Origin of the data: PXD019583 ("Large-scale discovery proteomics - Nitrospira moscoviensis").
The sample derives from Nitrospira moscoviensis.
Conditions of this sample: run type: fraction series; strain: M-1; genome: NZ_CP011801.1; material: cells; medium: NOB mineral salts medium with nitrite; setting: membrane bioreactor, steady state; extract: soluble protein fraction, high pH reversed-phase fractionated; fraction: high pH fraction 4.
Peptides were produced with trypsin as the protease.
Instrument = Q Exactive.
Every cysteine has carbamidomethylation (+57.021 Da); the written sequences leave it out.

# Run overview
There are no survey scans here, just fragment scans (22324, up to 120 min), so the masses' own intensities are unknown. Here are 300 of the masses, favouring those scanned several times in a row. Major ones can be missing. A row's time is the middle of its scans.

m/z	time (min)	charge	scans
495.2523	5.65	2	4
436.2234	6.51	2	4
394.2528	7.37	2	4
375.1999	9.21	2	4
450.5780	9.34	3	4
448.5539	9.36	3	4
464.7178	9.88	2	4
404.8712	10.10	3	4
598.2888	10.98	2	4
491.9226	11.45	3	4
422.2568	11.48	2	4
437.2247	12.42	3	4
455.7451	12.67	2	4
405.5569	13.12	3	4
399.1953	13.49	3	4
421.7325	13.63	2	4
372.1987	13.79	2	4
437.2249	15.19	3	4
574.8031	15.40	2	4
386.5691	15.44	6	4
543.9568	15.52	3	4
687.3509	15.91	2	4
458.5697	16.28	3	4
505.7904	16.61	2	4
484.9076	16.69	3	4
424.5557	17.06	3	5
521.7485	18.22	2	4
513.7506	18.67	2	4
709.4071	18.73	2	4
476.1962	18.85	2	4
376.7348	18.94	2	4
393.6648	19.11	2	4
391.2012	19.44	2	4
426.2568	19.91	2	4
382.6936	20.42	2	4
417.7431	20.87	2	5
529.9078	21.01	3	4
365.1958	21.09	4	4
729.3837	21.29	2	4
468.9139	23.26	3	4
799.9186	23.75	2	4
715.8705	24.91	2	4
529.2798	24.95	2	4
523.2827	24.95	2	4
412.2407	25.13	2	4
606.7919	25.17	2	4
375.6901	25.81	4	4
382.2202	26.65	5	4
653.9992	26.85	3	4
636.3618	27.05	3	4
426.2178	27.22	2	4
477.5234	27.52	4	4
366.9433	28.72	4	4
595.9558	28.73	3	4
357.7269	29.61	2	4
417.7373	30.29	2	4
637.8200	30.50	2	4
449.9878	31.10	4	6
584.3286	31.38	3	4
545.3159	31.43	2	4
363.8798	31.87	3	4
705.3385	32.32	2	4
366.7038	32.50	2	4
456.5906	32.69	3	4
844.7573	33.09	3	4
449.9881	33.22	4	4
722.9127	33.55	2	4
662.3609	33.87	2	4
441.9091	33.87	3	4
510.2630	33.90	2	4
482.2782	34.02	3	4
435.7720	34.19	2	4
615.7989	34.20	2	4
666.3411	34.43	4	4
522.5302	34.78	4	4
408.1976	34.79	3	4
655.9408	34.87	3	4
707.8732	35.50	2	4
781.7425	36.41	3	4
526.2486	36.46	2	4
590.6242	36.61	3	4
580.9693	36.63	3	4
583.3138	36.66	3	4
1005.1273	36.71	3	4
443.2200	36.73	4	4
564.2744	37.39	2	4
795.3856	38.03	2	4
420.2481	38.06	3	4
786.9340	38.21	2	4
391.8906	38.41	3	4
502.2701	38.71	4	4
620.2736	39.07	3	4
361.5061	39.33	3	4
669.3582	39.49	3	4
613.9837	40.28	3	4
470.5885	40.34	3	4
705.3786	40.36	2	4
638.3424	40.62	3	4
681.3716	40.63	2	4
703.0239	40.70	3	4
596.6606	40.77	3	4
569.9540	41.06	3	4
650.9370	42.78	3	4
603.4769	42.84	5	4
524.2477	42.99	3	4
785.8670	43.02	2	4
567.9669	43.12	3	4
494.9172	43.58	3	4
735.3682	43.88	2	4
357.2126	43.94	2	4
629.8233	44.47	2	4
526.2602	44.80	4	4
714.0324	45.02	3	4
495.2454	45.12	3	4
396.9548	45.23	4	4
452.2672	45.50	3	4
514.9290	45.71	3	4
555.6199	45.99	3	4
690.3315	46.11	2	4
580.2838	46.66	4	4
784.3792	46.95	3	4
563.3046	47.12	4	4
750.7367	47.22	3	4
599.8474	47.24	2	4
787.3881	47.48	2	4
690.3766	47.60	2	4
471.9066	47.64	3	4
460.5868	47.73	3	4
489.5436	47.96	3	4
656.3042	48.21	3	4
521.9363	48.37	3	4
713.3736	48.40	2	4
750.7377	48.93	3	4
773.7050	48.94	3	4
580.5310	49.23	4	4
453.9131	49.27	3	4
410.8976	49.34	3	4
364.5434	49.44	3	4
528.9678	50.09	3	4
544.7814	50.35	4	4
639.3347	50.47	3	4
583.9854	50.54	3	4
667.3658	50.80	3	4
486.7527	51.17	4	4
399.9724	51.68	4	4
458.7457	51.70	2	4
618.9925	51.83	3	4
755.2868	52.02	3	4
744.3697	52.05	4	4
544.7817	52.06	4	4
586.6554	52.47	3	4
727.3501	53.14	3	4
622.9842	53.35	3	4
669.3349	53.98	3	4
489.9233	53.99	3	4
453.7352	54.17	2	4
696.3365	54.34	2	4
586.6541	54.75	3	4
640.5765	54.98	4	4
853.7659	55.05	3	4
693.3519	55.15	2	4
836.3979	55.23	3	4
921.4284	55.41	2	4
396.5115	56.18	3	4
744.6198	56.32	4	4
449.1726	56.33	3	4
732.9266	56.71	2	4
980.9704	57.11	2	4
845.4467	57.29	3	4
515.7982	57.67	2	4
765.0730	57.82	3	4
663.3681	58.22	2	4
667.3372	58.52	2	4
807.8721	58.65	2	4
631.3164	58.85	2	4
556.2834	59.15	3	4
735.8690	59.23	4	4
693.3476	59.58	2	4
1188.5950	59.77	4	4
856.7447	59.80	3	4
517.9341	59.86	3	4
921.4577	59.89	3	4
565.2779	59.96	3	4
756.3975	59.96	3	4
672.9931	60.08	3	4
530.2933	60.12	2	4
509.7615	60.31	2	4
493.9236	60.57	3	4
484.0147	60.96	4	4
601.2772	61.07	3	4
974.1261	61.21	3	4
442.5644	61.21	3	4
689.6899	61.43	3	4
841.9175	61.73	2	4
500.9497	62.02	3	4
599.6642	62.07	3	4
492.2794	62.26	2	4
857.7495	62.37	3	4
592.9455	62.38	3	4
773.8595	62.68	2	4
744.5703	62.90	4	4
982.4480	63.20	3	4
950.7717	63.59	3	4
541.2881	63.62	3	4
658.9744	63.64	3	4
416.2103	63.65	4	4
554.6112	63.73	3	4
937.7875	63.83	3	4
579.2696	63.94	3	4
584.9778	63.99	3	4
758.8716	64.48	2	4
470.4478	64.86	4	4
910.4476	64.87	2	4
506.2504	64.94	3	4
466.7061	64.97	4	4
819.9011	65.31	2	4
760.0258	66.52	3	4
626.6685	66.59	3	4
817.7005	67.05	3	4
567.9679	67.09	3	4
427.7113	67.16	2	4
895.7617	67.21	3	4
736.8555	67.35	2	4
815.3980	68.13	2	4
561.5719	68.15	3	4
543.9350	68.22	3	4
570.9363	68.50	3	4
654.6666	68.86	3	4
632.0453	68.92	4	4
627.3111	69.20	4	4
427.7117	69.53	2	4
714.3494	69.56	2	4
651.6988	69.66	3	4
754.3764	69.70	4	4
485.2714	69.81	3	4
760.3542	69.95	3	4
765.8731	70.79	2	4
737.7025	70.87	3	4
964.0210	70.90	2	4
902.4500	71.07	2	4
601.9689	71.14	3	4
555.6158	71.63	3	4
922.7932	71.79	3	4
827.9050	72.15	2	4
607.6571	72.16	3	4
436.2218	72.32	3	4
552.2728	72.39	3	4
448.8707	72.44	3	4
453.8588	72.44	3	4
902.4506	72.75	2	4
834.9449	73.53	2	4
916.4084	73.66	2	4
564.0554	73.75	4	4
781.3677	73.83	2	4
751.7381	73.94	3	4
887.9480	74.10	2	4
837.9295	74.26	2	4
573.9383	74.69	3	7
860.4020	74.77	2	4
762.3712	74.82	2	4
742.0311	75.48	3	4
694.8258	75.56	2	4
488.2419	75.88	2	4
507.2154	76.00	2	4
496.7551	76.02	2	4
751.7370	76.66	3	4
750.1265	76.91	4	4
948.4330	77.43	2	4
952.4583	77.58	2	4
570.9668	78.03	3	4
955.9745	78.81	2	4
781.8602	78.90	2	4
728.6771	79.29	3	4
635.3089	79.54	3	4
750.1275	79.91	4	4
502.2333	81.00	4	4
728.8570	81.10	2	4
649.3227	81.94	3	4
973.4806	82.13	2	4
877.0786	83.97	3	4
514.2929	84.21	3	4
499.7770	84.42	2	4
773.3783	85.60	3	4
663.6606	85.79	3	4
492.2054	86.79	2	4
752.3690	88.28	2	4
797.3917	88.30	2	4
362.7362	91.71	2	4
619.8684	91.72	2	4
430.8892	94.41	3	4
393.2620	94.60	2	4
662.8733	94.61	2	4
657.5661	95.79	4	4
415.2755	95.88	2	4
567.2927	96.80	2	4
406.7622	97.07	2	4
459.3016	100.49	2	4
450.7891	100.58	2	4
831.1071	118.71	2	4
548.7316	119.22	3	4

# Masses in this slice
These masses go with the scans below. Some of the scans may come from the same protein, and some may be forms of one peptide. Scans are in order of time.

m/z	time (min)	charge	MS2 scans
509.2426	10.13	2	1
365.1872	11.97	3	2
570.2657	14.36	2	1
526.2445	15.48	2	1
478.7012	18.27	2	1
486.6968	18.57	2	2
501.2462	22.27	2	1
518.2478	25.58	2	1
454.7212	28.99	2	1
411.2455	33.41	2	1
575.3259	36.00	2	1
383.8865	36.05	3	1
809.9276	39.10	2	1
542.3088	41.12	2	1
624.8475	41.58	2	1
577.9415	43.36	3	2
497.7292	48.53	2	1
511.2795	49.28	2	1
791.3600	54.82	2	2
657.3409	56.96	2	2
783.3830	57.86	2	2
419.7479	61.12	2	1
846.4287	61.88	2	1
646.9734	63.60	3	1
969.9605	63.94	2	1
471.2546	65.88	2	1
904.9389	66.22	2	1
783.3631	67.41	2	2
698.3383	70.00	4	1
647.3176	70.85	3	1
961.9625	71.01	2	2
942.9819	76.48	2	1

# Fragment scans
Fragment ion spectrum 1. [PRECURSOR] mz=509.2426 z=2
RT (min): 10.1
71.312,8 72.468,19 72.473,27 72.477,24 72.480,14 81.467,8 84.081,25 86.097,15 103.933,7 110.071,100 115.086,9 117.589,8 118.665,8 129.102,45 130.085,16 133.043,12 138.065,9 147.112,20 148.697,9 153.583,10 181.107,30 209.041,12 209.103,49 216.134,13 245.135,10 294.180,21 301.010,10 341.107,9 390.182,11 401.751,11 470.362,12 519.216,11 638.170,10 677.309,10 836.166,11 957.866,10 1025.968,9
ID: HAILEM(ox)CK [probable]
From: Uroporphyrinogen decarboxylase (hemE, A0A0K2G989)
Interpreted peaks: 110.071 H immonium | 209.103 b2 | 129.102 y1-18 | 181.107 a2 | 84.081 K-17 immonium | 147.112 y1 | 130.085 y1-17 | 86.097 L/I immonium | 133.043 C(cam) immonium | 390.182 y3-64

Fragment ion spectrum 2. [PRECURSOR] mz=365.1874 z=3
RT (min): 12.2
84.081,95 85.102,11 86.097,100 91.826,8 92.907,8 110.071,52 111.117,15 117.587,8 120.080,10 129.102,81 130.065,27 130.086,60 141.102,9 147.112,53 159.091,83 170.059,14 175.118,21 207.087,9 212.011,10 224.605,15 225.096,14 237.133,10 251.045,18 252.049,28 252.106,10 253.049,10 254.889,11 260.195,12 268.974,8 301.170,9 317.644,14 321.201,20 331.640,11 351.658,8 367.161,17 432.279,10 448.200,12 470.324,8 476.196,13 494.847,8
ID: GGHSHWATIK [secure]
From: Probable transcriptional regulatory protein NITMOv2_0348 (NITMOv2_0348, A0A0K2G732)
Interpreted peaks: 86.097 L/I immonium | 84.081 K-17 immonium | 159.091 W immonium | 129.102 y1-18 | 130.086 y1-17 | 147.112 y1 | 110.071 H immonium | 367.161 b7^2 | 225.096 int(HS) | 476.196 b5 | 260.195 y2 | 448.200 a5 | 331.640 b6^2 | 252.106 b3 | 432.279 y4 | 207.087 int(HS-18) | 301.170 y5-17^2

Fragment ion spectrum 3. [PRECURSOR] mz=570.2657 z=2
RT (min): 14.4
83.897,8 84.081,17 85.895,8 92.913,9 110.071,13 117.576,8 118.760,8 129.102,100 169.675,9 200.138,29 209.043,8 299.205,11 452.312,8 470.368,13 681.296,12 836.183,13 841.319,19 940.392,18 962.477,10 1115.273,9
ID: AKVCTSCWK [probable]
From: Putative Fe(2+)-trafficking protein YggX (NITMOv2_1765, A0A0K2GB59)
Interpreted peaks: 129.102 y1-18 | 200.138 b2 | 841.319 y6 | 940.392 y7 | 84.081 K-17 immonium | 681.296 y5 | 299.205 b3

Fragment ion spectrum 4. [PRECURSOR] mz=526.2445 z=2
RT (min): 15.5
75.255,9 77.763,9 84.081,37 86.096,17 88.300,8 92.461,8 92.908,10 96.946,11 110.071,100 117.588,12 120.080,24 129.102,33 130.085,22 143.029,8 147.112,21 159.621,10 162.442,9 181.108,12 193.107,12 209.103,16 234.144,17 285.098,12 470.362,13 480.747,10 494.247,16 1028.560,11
ID: HM(ox)GSLEFSK [probable]
From: Putative aminotransferase, PLP-dependent (yfdZ, A0A0K2GIQ6)
Interpreted peaks: 110.071 H immonium | 84.081 K-17 immonium | 129.102 y1-18 | 120.080 F immonium | 130.085 y1-17 | 147.112 y1 | 86.096 L/I immonium | 234.144 y2 | 494.247 p-64^2 | 285.098 b2

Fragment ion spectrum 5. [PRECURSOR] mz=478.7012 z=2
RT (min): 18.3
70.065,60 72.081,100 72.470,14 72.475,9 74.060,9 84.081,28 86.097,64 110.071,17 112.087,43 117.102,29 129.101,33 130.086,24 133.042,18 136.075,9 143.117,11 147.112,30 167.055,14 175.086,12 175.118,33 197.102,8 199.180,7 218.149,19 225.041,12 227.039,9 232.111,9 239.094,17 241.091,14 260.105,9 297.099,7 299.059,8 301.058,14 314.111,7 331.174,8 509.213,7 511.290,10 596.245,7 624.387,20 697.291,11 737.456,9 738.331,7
ID: VCTSCW(ox)K [favoured]
From: Putative Fe(2+)-trafficking protein YggX (NITMOv2_1765, A0A0K2GB59), if the peptide is right
Interpreted peaks: 72.081 V immonium | 129.101 y1-18 | 147.112 y1 | 84.081 K-17 immonium | 130.086 y1-17 | 133.042 C(cam) immonium | 697.291 y5 | 232.111 a2 | 260.105 b2 | 74.060 T immonium | 331.174 y2-18 | 509.213 y3 | 596.245 y4

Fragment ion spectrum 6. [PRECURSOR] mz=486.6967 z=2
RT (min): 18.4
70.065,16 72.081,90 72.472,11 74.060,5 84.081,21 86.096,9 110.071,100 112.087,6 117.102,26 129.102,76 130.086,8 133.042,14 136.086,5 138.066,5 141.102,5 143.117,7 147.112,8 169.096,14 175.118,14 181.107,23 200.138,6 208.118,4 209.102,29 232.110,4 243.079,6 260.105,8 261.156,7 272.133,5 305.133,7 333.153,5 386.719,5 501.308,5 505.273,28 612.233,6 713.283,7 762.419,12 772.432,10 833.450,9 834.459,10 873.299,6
ID: VCTSCW(diox)K [uncertain]
From: Putative Fe(2+)-trafficking protein YggX (NITMOv2_1765, A0A0K2GB59), if the peptide is right
Interpreted peaks: 72.081 V immonium | 129.102 y1-18 | 84.081 K-17 immonium | 133.042 C(cam) immonium | 260.105 b2 | 147.112 y1 | 130.086 y1-17 | 713.283 y5 | 612.233 y4 | 74.060 T immonium | 333.153 a3 | 232.110 a2

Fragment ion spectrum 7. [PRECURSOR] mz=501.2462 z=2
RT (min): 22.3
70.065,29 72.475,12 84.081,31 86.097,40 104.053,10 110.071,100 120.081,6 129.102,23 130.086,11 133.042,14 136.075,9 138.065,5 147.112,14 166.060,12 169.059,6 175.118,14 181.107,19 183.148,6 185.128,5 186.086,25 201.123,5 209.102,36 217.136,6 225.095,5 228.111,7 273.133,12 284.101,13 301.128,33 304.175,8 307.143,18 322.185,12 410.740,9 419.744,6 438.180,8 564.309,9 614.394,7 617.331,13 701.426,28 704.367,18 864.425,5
ID: HAILEMCK [secure]
From: Uroporphyrinogen decarboxylase (hemE, A0A0K2G989)
Interpreted peaks: 110.071 H immonium | 86.097 L/I immonium | 209.102 b2 | 84.081 K-17 immonium | 129.102 y1-18 | 181.107 a2 | 307.143 y2 | 133.042 C(cam) immonium | 147.112 y1 | 322.185 b3 | 130.086 y1-17 | 104.053 M immonium | 564.309 b5 | 304.175 b3-18 | 438.180 y3 | 185.128 int(AI) | 864.425 y7

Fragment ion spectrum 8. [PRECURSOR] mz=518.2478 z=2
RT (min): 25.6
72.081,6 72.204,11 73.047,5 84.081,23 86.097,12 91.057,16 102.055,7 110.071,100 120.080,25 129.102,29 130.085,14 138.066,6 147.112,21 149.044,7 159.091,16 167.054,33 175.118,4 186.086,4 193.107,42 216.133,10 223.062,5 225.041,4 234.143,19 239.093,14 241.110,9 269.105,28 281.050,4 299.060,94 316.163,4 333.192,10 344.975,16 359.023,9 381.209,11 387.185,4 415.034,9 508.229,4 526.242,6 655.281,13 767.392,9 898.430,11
Against scan 4, the neutral mass is about 15.99 Da lighter. Recurring here: that scan's y1 and y2. Moved by the same mass: that scan's b2 to 269.105.
ID: HMGSLEFSK [secure]
From: Putative aminotransferase, PLP-dependent (yfdZ, A0A0K2GIQ6)
Interpreted peaks: 110.071 H immonium | 129.102 y1-18 | 269.105 b2 | 120.080 F immonium | 84.081 K-17 immonium | 147.112 y1 | 234.143 y2 | 130.085 y1-17 | 655.281 b6 | 86.097 L/I immonium | 381.209 y3 | 898.430 y8 | 216.133 y2-18 | 241.110 a2 | 767.392 y7 | 102.055 E immonium | 526.242 b5 | 508.229 b5-18 | 387.185 int(GSLE)

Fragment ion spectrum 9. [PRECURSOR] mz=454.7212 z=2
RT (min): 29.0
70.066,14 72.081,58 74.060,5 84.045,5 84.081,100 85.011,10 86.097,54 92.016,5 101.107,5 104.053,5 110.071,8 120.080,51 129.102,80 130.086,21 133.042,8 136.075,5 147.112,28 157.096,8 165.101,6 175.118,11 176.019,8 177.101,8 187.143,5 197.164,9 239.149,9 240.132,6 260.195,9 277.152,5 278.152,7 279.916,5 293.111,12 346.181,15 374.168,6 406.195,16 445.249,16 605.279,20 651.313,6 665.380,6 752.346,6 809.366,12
ID: VGFCVGNR [secure]
From: Putative aminotransferase, PLP-dependent (yfdZ, A0A0K2GIQ6)
Interpreted peaks: 129.102 a2 | 72.081 V immonium | 120.080 F immonium | 605.279 y5 | 445.249 y4 | 346.181 y3 | 809.366 y7 | 175.118 y1 | 157.096 b2 | 133.042 C(cam) immonium | 752.346 y6

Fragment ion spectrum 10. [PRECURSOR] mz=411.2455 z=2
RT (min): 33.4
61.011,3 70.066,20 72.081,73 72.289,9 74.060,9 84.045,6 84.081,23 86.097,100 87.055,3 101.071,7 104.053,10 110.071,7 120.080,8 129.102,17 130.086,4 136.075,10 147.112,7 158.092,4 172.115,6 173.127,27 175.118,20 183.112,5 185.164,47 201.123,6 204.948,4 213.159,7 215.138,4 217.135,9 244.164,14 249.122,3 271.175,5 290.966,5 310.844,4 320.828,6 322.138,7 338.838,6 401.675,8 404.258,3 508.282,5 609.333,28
ID: VITGYLR [probable]
From: Uroporphyrinogen decarboxylase (hemE, A0A0K2G989)
Interpreted peaks: 86.097 L/I immonium | 72.081 V immonium | 185.164 a2 | 609.333 y5 | 175.118 y1 | 136.075 Y immonium | 74.060 T immonium | 213.159 b2 | 322.138 int(TGY) | 271.175 y2-17 | 508.282 y4 | 215.138 int(IT) | 158.092 y1-17

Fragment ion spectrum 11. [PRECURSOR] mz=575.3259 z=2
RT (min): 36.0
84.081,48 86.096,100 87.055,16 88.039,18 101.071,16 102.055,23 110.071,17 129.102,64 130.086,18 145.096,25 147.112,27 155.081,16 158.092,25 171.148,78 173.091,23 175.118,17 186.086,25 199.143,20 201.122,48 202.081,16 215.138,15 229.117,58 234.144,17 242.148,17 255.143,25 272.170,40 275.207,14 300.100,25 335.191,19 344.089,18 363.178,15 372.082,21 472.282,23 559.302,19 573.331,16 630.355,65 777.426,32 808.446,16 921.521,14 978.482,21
ID: VELSEAFVKK [probable]
From: Nitrate ABC transporter, integral membrane subunit (Modular protein) (nrtB, A0A0K2G9T2)
Interpreted peaks: 86.096 L/I immonium | 129.102 y1-18 | 229.117 b2 | 84.081 K-17 immonium | 201.122 a2 | 147.112 y1 | 102.055 E immonium | 130.086 y1-17 | 808.446 y7 | 275.207 y2

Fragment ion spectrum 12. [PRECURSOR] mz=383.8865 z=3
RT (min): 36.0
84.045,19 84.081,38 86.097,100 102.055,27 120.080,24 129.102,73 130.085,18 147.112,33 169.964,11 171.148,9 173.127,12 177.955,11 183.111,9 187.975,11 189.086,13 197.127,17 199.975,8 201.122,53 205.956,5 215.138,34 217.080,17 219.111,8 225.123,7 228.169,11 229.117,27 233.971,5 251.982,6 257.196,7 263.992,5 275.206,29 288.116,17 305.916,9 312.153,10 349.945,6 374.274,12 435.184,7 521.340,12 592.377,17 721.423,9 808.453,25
The same neutral mass as scan 11, in a different charge state and at about the same time. The peaks in common include that scan's b2, y1, y2 and y7.
ID: VELSEAFVKK [secure]
From: Nitrate ABC transporter, integral membrane subunit (Modular protein) (nrtB, A0A0K2G9T2)
Interpreted peaks: 86.097 L/I immonium | 129.102 y1-18 | 201.122 a2 | 84.081 K-17 immonium | 147.112 y1 | 275.206 y2 | 229.117 b2 | 102.055 E immonium | 808.453 y7 | 120.080 F immonium | 84.045 E-18 immonium | 130.085 y1-17 | 288.116 int(SEA) | 592.377 y5 | 217.080 int(SE) | 189.086 int(SE-28) | 521.340 y4 | 374.274 y3 | 228.169 int(VK) | 721.423 y6 | 219.111 int(AF) | 257.196 y2-18 | 435.184 int(SEAF)

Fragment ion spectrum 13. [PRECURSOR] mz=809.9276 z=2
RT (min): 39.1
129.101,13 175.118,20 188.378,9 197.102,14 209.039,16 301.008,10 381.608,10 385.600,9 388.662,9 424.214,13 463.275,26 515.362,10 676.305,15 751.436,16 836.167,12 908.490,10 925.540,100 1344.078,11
ID: not identified

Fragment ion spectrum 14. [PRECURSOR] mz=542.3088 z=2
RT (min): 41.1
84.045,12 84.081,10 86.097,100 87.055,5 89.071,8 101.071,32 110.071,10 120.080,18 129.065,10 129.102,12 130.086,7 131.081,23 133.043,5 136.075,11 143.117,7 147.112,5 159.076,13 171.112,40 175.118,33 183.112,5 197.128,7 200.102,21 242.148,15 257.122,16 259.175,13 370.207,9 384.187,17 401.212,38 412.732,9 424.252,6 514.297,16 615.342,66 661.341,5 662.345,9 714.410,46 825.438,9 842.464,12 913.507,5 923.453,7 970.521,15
ID: LGAQVTLPER [secure]
From: Putative Heavy metal efflux pump, CzcA family, Acriflavine resistance protein B (NITMOv2_2410, A0A0K2GCY9)
Interpreted peaks: 86.097 L/I immonium | 615.342 y5 | 714.410 y6 | 171.112 b2 | 401.212 y3 | 175.118 y1 | 101.071 Q immonium | 200.102 int(AQ) | 384.187 y3-17 | 257.122 int(GAQ) | 514.297 y4 | 970.521 y9 | 242.148 b3 | 84.045 E-18 immonium | 842.464 y7 | 129.065 int(GA) | 412.732 y7-18^2 | 825.438 y7-17 | 370.207 b4 | 143.117 a2 | 913.507 y8

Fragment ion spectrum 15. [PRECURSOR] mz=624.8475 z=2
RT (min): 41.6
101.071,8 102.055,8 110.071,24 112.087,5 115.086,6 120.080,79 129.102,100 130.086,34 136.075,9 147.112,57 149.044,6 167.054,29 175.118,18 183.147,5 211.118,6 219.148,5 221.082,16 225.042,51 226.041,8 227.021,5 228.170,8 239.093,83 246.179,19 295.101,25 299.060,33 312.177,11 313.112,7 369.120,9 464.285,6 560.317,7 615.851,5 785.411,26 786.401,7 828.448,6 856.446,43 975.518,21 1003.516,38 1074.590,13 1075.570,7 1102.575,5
ID: ARVELSEAFVK [probable]
From: Nitrate ABC transporter, integral membrane subunit (Modular protein) (nrtB, A0A0K2G9T2)
Interpreted peaks: 129.102 y1-18 | 120.080 F immonium | 147.112 y1 | 856.446 b8 | 1003.516 b9 | 130.086 y1-17 | 785.411 b7 | 975.518 a9 | 246.179 y2 | 1074.590 a10 | 228.170 y2-18 | 102.055 E immonium | 828.448 a8 | 211.118 b2-17 | 464.285 y4 | 112.087 R-17 immonium | 1102.575 b10

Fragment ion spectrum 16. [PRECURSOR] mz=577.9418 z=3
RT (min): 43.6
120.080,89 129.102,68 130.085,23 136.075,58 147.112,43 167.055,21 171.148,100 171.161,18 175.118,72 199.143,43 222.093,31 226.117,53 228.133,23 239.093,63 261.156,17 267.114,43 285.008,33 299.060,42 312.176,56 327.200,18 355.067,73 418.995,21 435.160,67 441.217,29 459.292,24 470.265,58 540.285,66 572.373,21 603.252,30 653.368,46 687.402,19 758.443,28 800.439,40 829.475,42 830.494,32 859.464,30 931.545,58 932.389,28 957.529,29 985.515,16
ID: (pyro)-QAHDPAGSGQFLVEHR [secure]
From: histidine kinase (NITMOv2_0173, A0A0K2G6N9)
Interpreted peaks: 120.080 F immonium | 175.118 y1 | 435.160 b4 | 540.285 y4 | 312.176 y2 | 226.117 int(PAG) | 653.368 y5 | 800.439 y6 | 603.252 b6 | 441.217 y3 | 932.389 b10 | 985.515 y8
Further peaks fit a co-eluting peptide: VVQAADLAAVAK, 2+, precursor 578.34. Ions: 147.112 y1 | 199.143 b2 | 327.200 b3 | 459.292 y5 | 572.373 y6 | 687.402 y7 | 829.475 y9 | 957.529 y10

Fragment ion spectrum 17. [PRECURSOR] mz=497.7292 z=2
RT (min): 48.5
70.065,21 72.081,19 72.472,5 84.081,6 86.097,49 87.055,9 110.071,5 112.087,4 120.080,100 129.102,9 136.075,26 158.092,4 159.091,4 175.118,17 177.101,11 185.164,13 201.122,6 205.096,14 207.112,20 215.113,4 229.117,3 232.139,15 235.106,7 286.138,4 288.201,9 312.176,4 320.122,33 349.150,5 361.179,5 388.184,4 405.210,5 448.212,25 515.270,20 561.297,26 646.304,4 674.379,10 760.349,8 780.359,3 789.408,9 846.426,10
ID: AYNMPGWR [secure]
From: Putative aminotransferase, PLP-dependent (yfdZ, A0A0K2GIQ6)
Interpreted peaks: 136.075 Y immonium | 70.065 P immonium | 515.270 y4 | 207.112 a2 | 175.118 y1 | 87.055 N immonium | 760.349 y6 | 235.106 b2 | 349.150 b3 | 158.092 y1-17 | 646.304 y5 | 159.091 W immonium | 112.087 R-17 immonium
Further peaks fit a co-eluting peptide: FGDLLSEGR, 2+, precursor 497.25. Ions: 205.096 b2 | 232.139 y2 | 320.122 b3 | 361.179 y3 | 448.212 y4 | 561.297 y5 | 674.379 y6 | 789.408 y7 | 846.426 y8

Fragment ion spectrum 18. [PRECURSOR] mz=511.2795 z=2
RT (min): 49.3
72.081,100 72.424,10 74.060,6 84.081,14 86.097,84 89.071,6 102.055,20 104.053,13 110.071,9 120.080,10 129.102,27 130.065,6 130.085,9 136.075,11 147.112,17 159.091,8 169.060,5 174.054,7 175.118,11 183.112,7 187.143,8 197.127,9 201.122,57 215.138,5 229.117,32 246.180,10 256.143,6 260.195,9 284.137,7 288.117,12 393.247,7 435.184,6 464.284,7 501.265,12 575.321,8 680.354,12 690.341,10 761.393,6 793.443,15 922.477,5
Relative to scan 11, this peptide measures about 128.09 Da lighter. The peaks in common include that scan's b2 and y1. Shifted by that mass: that scan's y7 to 680.354 (y6 here).
ID: VELSEAFVK [secure]
From: Nitrate ABC transporter, integral membrane subunit (Modular protein) (nrtB, A0A0K2G9T2)
Interpreted peaks: 72.081 V immonium | 86.097 L/I immonium | 201.122 a2 | 229.117 b2 | 129.102 y1-18 | 102.055 E immonium | 147.112 y1 | 793.443 y7 | 84.081 K-17 immonium | 288.117 int(SEA) | 680.354 y6 | 120.080 F immonium | 246.180 y2 | 130.085 y1-17 | 575.321 y5-18 | 464.284 y4 | 393.247 y3 | 435.184 int(SEAF) | 922.477 y8

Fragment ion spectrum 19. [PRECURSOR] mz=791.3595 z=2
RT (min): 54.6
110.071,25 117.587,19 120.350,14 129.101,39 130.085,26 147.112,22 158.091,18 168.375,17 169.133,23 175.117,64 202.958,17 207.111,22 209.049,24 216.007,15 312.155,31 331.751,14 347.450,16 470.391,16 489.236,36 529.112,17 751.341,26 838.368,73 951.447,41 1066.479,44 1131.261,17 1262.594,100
ID: ATM(ox)PVDISFDQADR [secure]
From: Putative Heavy metal efflux pump, CzcA family, Acriflavine resistance protein B (NITMOv2_2410, A0A0K2GCY9)
Interpreted peaks: 1262.594 y11 | 838.368 y7 | 175.117 y1 | 1066.479 y9 | 951.447 y8 | 489.236 y4 | 312.155 int(PVD) | 751.341 y6 | 158.091 y1-17

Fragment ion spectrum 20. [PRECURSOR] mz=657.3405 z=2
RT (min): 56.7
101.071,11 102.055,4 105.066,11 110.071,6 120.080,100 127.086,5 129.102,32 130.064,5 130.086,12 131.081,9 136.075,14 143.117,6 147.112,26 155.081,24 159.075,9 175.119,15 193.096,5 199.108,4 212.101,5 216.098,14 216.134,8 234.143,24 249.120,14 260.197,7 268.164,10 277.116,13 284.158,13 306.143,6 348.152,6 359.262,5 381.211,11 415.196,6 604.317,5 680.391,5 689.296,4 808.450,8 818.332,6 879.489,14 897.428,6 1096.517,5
ID: SAFEAGASAYVLK [probable]
From: Response regulator, LuxR family (NITMOv2_4017, A0A0K2GHK1)
Interpreted peaks: 120.080 F immonium | 129.102 y1-18 | 147.112 y1 | 249.120 int(FE-28) | 879.489 y9 | 136.075 Y immonium | 216.098 int(GAS) | 277.116 int(FE) | 130.086 y1-17 | 131.081 a2 | 159.075 b2 | 808.450 y8 | 260.197 y2 | 306.143 b3 | 348.152 int(AFE) | 680.391 y6 | 359.262 y3 | 102.055 E immonium

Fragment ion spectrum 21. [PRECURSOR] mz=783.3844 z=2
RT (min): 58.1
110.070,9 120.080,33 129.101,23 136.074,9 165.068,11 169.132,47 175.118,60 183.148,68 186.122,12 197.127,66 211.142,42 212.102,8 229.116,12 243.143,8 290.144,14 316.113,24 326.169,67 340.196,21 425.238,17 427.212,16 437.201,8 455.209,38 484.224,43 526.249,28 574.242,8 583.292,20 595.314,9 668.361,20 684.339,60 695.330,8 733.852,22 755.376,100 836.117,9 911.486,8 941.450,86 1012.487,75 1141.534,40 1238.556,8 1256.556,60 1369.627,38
ID: VPLDEAWATVGHDR [secure]
From: Uroporphyrinogen decarboxylase (hemE, A0A0K2G989)
Interpreted peaks: 755.376 y7 | 941.450 y8 | 1012.487 y9 | 183.148 int(PL-28) | 326.169 int(PLD) | 197.127 b2 | 1256.556 y11 | 175.118 y1 | 684.339 y6 | 169.132 a2 | 484.224 y4 | 211.142 int(PL) | 1141.534 y10 | 455.209 int(PLDE) | 526.249 int(PLDEA) | 316.113 int(DEA) | 733.852 y13^2 | 583.292 y5 | 425.238 b4 | 290.144 y2 | 229.116 int(LD) | 110.070 H immonium | 1238.556 y11-18

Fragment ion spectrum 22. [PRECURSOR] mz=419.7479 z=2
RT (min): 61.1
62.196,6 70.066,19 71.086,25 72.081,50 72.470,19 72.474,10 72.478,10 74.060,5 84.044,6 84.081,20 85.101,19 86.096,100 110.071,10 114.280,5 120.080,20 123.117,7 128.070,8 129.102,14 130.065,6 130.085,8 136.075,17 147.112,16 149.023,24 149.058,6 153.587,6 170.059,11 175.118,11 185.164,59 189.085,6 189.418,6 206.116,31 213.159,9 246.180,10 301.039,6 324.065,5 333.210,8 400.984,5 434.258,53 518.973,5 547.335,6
ID: unknown

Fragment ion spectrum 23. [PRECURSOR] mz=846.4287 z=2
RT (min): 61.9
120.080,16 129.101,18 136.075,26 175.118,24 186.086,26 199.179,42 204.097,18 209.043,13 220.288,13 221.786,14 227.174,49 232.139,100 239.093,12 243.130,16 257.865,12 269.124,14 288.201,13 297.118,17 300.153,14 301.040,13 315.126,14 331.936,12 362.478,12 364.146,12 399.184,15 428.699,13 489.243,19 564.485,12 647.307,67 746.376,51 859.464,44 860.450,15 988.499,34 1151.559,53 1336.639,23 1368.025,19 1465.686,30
ID: ILEGQYELVGTAADGR [secure]
From: Response regulator, LuxR family (NITMOv2_4017, A0A0K2GHK1)
Interpreted peaks: 232.139 y2 | 647.307 y7 | 1151.559 y11 | 746.376 y8 | 227.174 b2 | 859.464 y9 | 199.179 a2 | 988.499 y10 | 1465.686 y14 | 186.086 int(GQ) | 136.075 Y immonium | 175.118 y1 | 1336.639 y13 | 489.243 y5 | 297.118 int(EGQ-18) | 243.130 int(LE) | 300.153 int(LEG) | 315.126 int(EGQ)

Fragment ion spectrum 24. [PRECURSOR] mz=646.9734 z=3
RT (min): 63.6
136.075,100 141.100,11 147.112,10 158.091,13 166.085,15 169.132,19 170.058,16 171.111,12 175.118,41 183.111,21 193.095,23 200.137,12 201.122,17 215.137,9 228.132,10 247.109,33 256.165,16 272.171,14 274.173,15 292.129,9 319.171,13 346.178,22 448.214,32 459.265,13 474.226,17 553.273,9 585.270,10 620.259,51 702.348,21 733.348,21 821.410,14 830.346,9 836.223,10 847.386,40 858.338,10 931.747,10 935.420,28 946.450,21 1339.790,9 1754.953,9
ID: VM(ox)VINEYQVNLGDESGR [secure]
From: Putative Fe(2+)-trafficking protein YggX (NITMOv2_1765, A0A0K2GB59)
Interpreted peaks: 136.075 Y immonium | 620.259 y6 | 175.118 y1 | 847.386 y8 | 247.109 b2 | 448.214 y4 | 346.178 b3 | 946.450 y9 | 702.348 b6 | 183.111 b2-64 | 733.348 y7 | 459.265 b4 | 319.171 y3 | 158.091 y1-17 | 200.137 int(IN-28) | 171.111 int(LG) | 228.132 int(IN) | 292.129 int(YQ)

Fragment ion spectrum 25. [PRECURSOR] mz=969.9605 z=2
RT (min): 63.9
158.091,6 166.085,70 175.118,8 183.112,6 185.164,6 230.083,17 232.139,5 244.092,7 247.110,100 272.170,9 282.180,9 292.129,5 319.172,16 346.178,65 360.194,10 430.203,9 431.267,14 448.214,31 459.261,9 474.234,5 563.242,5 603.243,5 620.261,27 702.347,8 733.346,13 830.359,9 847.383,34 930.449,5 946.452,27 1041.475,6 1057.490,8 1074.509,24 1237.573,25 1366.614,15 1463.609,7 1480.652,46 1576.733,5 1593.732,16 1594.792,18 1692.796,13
Same neutral mass as scan 24, in a different charge state and at about the same time. The peaks in common include that scan's b6, y1, y3, y4, y6, y7, y8 and y9.
ID: VM(ox)VINEYQVNLGDESGR [secure]
From: Putative Fe(2+)-trafficking protein YggX (NITMOv2_1765, A0A0K2GB59)
Interpreted peaks: 247.110 b2 | 346.178 b3 | 1480.652 y13 | 847.383 y8 | 448.214 y4 | 620.261 y6 | 946.452 y9 | 1237.573 y11 | 1074.509 y10 | 319.172 y3 | 1593.732 y14 | 1366.614 y12 | 431.267 a4 | 733.346 y7 | 1692.796 y15 | 360.194 int(M(ox)VI) | 459.261 b4 | 430.203 y4-18 | 282.180 b3-64 | 830.359 y8-17 | 702.347 b6 | 175.118 y1 | 1057.490 y10-17 | 244.092 int(NE) | 183.112 b2-64 | 158.091 y1-17 | 232.139 y2 | 563.242 y5 | 1576.733 y14-17 | 292.129 int(YQ) | 603.243 y6-17 | 474.234 int(M(ox)VIN)

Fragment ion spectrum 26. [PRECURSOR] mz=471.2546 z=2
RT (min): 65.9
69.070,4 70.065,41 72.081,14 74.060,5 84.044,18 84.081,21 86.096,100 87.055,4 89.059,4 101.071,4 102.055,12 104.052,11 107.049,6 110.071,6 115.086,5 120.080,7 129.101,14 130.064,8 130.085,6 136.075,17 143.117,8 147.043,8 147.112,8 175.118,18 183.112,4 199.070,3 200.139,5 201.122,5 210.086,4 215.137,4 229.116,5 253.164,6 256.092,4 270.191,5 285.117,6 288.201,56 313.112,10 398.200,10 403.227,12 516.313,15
ID: (pyro)-QSGGILDIR [secure]
From: histidine kinase (NITMOv2_0173, A0A0K2G6N9)
Interpreted peaks: 86.096 L/I immonium | 288.201 y2 | 175.118 y1 | 84.044 a1 | 516.313 y4 | 403.227 y3 | 313.112 b4 | 285.117 a4 | 270.191 y2-18 | 201.122 int(LD-28) | 229.116 int(LD) | 101.071 Q immonium | 256.092 b3 | 199.070 b2

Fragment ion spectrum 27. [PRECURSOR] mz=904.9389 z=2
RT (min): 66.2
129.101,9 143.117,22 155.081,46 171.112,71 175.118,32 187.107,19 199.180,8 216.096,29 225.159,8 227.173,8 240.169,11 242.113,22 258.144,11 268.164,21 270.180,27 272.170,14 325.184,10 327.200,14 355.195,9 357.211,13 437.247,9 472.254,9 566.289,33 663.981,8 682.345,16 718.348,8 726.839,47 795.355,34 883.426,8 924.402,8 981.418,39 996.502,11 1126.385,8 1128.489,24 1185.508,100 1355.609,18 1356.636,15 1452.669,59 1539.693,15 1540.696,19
ID: VAVSPGIGFGEGGDEYVR [secure]
From: Putative aminotransferase, PLP-dependent (yfdZ, A0A0K2GIQ6)
Interpreted peaks: 1185.508 y11 | 171.112 b2 | 1452.669 y14 | 726.839 y14^2 | 155.081 int(PG) | 981.418 y9 | 795.355 y7 | 566.289 y4 | 175.118 y1 | 270.180 b3 | 1128.489 y10 | 242.113 int(SPG) | 143.117 a2 | 268.164 int(PGI) | 187.107 int(VS) | 1540.696 y15+i | 1355.609 y13 | 1539.693 y15 | 357.211 b4 | 996.502 b11-18 | 258.144 int(AVS) | 325.184 int(PGIG) | 355.195 int(AVSP) | 472.254 int(PGIGF) | 437.247 y3 | 924.402 y8

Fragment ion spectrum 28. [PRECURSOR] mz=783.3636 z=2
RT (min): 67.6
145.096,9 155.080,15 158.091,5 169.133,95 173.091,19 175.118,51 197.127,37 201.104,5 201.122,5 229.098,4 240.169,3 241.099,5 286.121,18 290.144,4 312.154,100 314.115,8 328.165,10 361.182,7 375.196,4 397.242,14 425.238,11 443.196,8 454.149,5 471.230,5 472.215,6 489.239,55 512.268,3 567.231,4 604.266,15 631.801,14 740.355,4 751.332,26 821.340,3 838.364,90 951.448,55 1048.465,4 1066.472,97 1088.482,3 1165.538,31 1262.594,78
Relative to scan 19, this peptide measures about 15.99 Da lighter. Shared peaks include that scan's y1, y4, y6, y7, y8, y9 and y11.
ID: ATMPVDISFDQADR [secure]
From: Putative Heavy metal efflux pump, CzcA family, Acriflavine resistance protein B (NITMOv2_2410, A0A0K2GCY9)
Interpreted peaks: 312.154 int(PVD) | 1066.472 y9 | 169.133 int(PV-28) | 838.364 y7 | 1262.594 y11 | 489.239 y4 | 951.448 y8 | 175.118 y1 | 197.127 int(PV) | 1165.538 y10 | 751.332 y6 | 173.091 b2 | 286.121 b3-18 | 604.266 y5 | 155.080 b2-18 | 631.801 y11^2 | 425.238 int(PVDI) | 328.165 int(MPV) | 145.096 a2 | 443.196 int(MPVD) | 361.182 y3 | 472.215 y4-17 | 158.091 y1-17 | 471.230 y4-18 | 201.122 int(IS) | 201.104 int(MP-28) | 229.098 int(MP) | 290.144 y2 | 1048.465 y9-18 | 821.340 y7-17 | 512.268 int(PVDIS)

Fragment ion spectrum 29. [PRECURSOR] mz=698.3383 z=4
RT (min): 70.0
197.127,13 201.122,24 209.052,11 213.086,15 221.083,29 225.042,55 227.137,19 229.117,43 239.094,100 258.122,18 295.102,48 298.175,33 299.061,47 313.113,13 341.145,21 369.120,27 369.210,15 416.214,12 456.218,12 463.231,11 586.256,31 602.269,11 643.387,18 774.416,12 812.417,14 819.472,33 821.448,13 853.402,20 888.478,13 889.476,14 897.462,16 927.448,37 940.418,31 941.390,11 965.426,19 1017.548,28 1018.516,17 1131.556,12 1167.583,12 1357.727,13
ID: QRGEDIIDFGMGNPDQPTPPHIVEK [probable]
From: Putative aminotransferase, PLP-dependent (yfdZ, A0A0K2GIQ6)
Interpreted peaks: 927.448 b8 | 819.472 y7 | 586.256 b5 | 812.417 b7 | 1357.727 y12 | 1131.556 b10

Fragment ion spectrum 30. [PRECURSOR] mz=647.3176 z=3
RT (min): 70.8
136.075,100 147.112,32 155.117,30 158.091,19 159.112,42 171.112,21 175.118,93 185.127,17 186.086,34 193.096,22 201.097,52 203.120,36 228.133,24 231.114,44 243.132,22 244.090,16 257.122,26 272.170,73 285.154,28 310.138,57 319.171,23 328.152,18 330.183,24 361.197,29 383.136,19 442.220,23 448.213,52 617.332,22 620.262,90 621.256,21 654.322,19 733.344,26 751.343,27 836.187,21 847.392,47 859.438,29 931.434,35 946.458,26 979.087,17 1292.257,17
ID: VM(ox)VINEYQVNLGDESGR picked at isotope +1 [probable]
From: Putative Fe(2+)-trafficking protein YggX (NITMOv2_1765, A0A0K2GB59)
Interpreted peaks: 136.075 Y immonium | 175.118 y1 | 620.262 y6 | 448.213 y4 | 847.392 y8 | 285.154 int(NLG) | 733.344 y7 | 946.458 y9 | 319.171 y3 | 158.091 y1-17

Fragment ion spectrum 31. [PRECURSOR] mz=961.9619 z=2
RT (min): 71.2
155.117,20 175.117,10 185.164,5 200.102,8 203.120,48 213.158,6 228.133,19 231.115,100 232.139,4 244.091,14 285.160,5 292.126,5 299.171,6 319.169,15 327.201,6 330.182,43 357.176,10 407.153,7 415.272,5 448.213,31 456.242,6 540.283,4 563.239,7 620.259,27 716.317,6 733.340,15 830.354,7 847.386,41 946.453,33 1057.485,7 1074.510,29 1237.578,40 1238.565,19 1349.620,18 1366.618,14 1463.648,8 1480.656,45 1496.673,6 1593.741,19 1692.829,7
Compared with scan 24, this peptide measures about 15.99 Da lighter. The peaks in common include scan 24's y1, y3, y4, y6, y7, y8 and y9. Shifted by that mass: that scan's b2 to 231.115, b3 to 330.182.
ID: VMVINEYQVNLGDESGR [secure]
From: Putative Fe(2+)-trafficking protein YggX (NITMOv2_1765, A0A0K2GB59)
Interpreted peaks: 231.115 b2 | 203.120 a2 | 1480.656 y13 | 330.182 b3 | 847.386 y8 | 1237.578 y11 | 946.453 y9 | 448.213 y4 | 1074.510 y10 | 620.259 y6 | 1593.741 y14 | 228.133 int(IN) | 733.340 y7 | 319.169 y3 | 1366.618 y12 | 244.091 int(NE) | 175.117 y1 | 357.176 int(INE) | 407.153 int(NEY) | 563.239 y5 | 830.354 y8-17 | 1057.485 y10-17 | 456.242 int(VINE) | 327.201 int(VIN) | 716.317 y7-17 | 213.158 int(VI) | 185.164 int(VI-28) | 292.126 int(YQ) | 232.139 y2 | 540.283 b5-17

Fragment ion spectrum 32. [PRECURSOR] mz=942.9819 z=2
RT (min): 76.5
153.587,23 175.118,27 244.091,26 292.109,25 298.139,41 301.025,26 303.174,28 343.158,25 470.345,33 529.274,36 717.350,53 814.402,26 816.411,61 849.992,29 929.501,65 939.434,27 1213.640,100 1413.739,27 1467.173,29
ID: QDVESIGNILVSTPEGAR [secure]
From: Putative Heavy metal efflux pump, CzcA family, Acriflavine resistance protein B (NITMOv2_2410, A0A0K2GCY9)
Interpreted peaks: 1213.640 y12 | 929.501 y9 | 816.411 y8 | 717.350 y7 | 529.274 y5 | 303.174 y3 | 175.118 y1 | 1413.739 y14 | 939.434 b9-17 | 244.091 b2 | 343.158 b3

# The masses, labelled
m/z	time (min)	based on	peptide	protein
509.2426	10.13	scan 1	HAILEM(ox)CK	hemE
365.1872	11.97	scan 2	GGHSHWATIK	Probable transcriptional regulatory protein NITMOv2_0348 (A0A0K2G732)
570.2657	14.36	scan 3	AKVCTSCWK	Putative Fe(2+)-trafficking protein YggX (A0A0K2GB59)
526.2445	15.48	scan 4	HM(ox)GSLEFSK	yfdZ
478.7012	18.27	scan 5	VCTSCW(ox)K (uncertain)	Putative Fe(2+)-trafficking protein YggX (A0A0K2GB59), if the peptide is right
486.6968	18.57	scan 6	VCTSCW(diox)K (only a guess)	Putative Fe(2+)-trafficking protein YggX (A0A0K2GB59), if the peptide is right
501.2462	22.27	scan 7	HAILEMCK	hemE
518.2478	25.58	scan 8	HMGSLEFSK	yfdZ
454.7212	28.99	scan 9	VGFCVGNR	yfdZ
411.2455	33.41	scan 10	VITGYLR	hemE
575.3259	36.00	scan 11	VELSEAFVKK	nrtB
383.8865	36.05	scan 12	VELSEAFVKK	nrtB
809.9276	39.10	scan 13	no label	-
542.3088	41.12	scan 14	LGAQVTLPER	Putative Heavy metal efflux pump, CzcA family, Acriflavine resistance protein B (A0A0K2GCY9)
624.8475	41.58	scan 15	ARVELSEAFVK	nrtB
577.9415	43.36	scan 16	(pyro)-QAHDPAGSGQFLVEHR	histidine kinase (A0A0K2G6N9)
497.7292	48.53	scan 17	AYNMPGWR	yfdZ
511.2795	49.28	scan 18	VELSEAFVK	nrtB
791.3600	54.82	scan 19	ATM(ox)PVDISFDQADR	Putative Heavy metal efflux pump, CzcA family, Acriflavine resistance protein B (A0A0K2GCY9)
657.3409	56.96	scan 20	SAFEAGASAYVLK	Response regulator, LuxR family (A0A0K2GHK1)
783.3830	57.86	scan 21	VPLDEAWATVGHDR	hemE
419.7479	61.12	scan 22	no label	-
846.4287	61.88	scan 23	ILEGQYELVGTAADGR	Response regulator, LuxR family (A0A0K2GHK1)
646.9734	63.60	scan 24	VM(ox)VINEYQVNLGDESGR	Putative Fe(2+)-trafficking protein YggX (A0A0K2GB59)
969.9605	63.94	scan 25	VM(ox)VINEYQVNLGDESGR	Putative Fe(2+)-trafficking protein YggX (A0A0K2GB59)
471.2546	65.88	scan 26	(pyro)-QSGGILDIR	histidine kinase (A0A0K2G6N9)
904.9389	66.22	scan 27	VAVSPGIGFGEGGDEYVR	yfdZ
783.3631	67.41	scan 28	ATMPVDISFDQADR	Putative Heavy metal efflux pump, CzcA family, Acriflavine resistance protein B (A0A0K2GCY9)
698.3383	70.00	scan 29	QRGEDIIDFGMGNPDQPTPPHIVEK	yfdZ
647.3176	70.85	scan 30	VM(ox)VINEYQVNLGDESGR picked at isotope +1	Putative Fe(2+)-trafficking protein YggX (A0A0K2GB59)
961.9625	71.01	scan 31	VMVINEYQVNLGDESGR	Putative Fe(2+)-trafficking protein YggX (A0A0K2GB59)
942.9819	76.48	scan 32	QDVESIGNILVSTPEGAR	Putative Heavy metal efflux pump, CzcA family, Acriflavine resistance protein B (A0A0K2GCY9)

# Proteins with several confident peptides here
- Scans 1, 7, 10 and 21: 3 peptides of Uroporphyrinogen decarboxylase (hemE, A0A0K2G989). These scans cover residues 39-46, 182-188 and 263-276 of its 341 residues.
- Scans 3, 24, 25, 30 and 31: 2 peptides of Putative Fe(2+)-trafficking protein YggX (NITMOv2_1765, A0A0K2GB59). These scans cover residues 31-39 and 46-62 of its 93 residues. Scans 5 and 6 may belong here too.
- Scans 4, 8, 9, 17, 27 and 29: 5 peptides of Putative aminotransferase, PLP-dependent (yfdZ, A0A0K2GIQ6). These scans cover residues 30-54, 242-257, 337-345 and 353-370 of its 398 residues.
- Scans 11, 12, 15 and 18: 3 peptides of Nitrate ABC transporter, integral membrane subunit (Modular protein) (nrtB, A0A0K2G9T2). These scans cover residues 112-123 of its 325 residues.
- Scans 14, 19, 28 and 32: 3 peptides of Putative Heavy metal efflux pump, CzcA family, Acriflavine resistance protein B (NITMOv2_2410, A0A0K2GCY9). These scans cover residues 560-573, 765-782 and 831-840 of its 1025 residues.
- Scans 16 and 26: 2 peptides of histidine kinase (NITMOv2_0173, A0A0K2G6N9). These scans cover residues 488-503 and 688-696 of its 956 residues.
- Scans 20 and 23: 2 peptides of Response regulator, LuxR family (NITMOv2_4017, A0A0K2GHK1). These scans cover residues 22-37 and 92-104 of its 214 residues.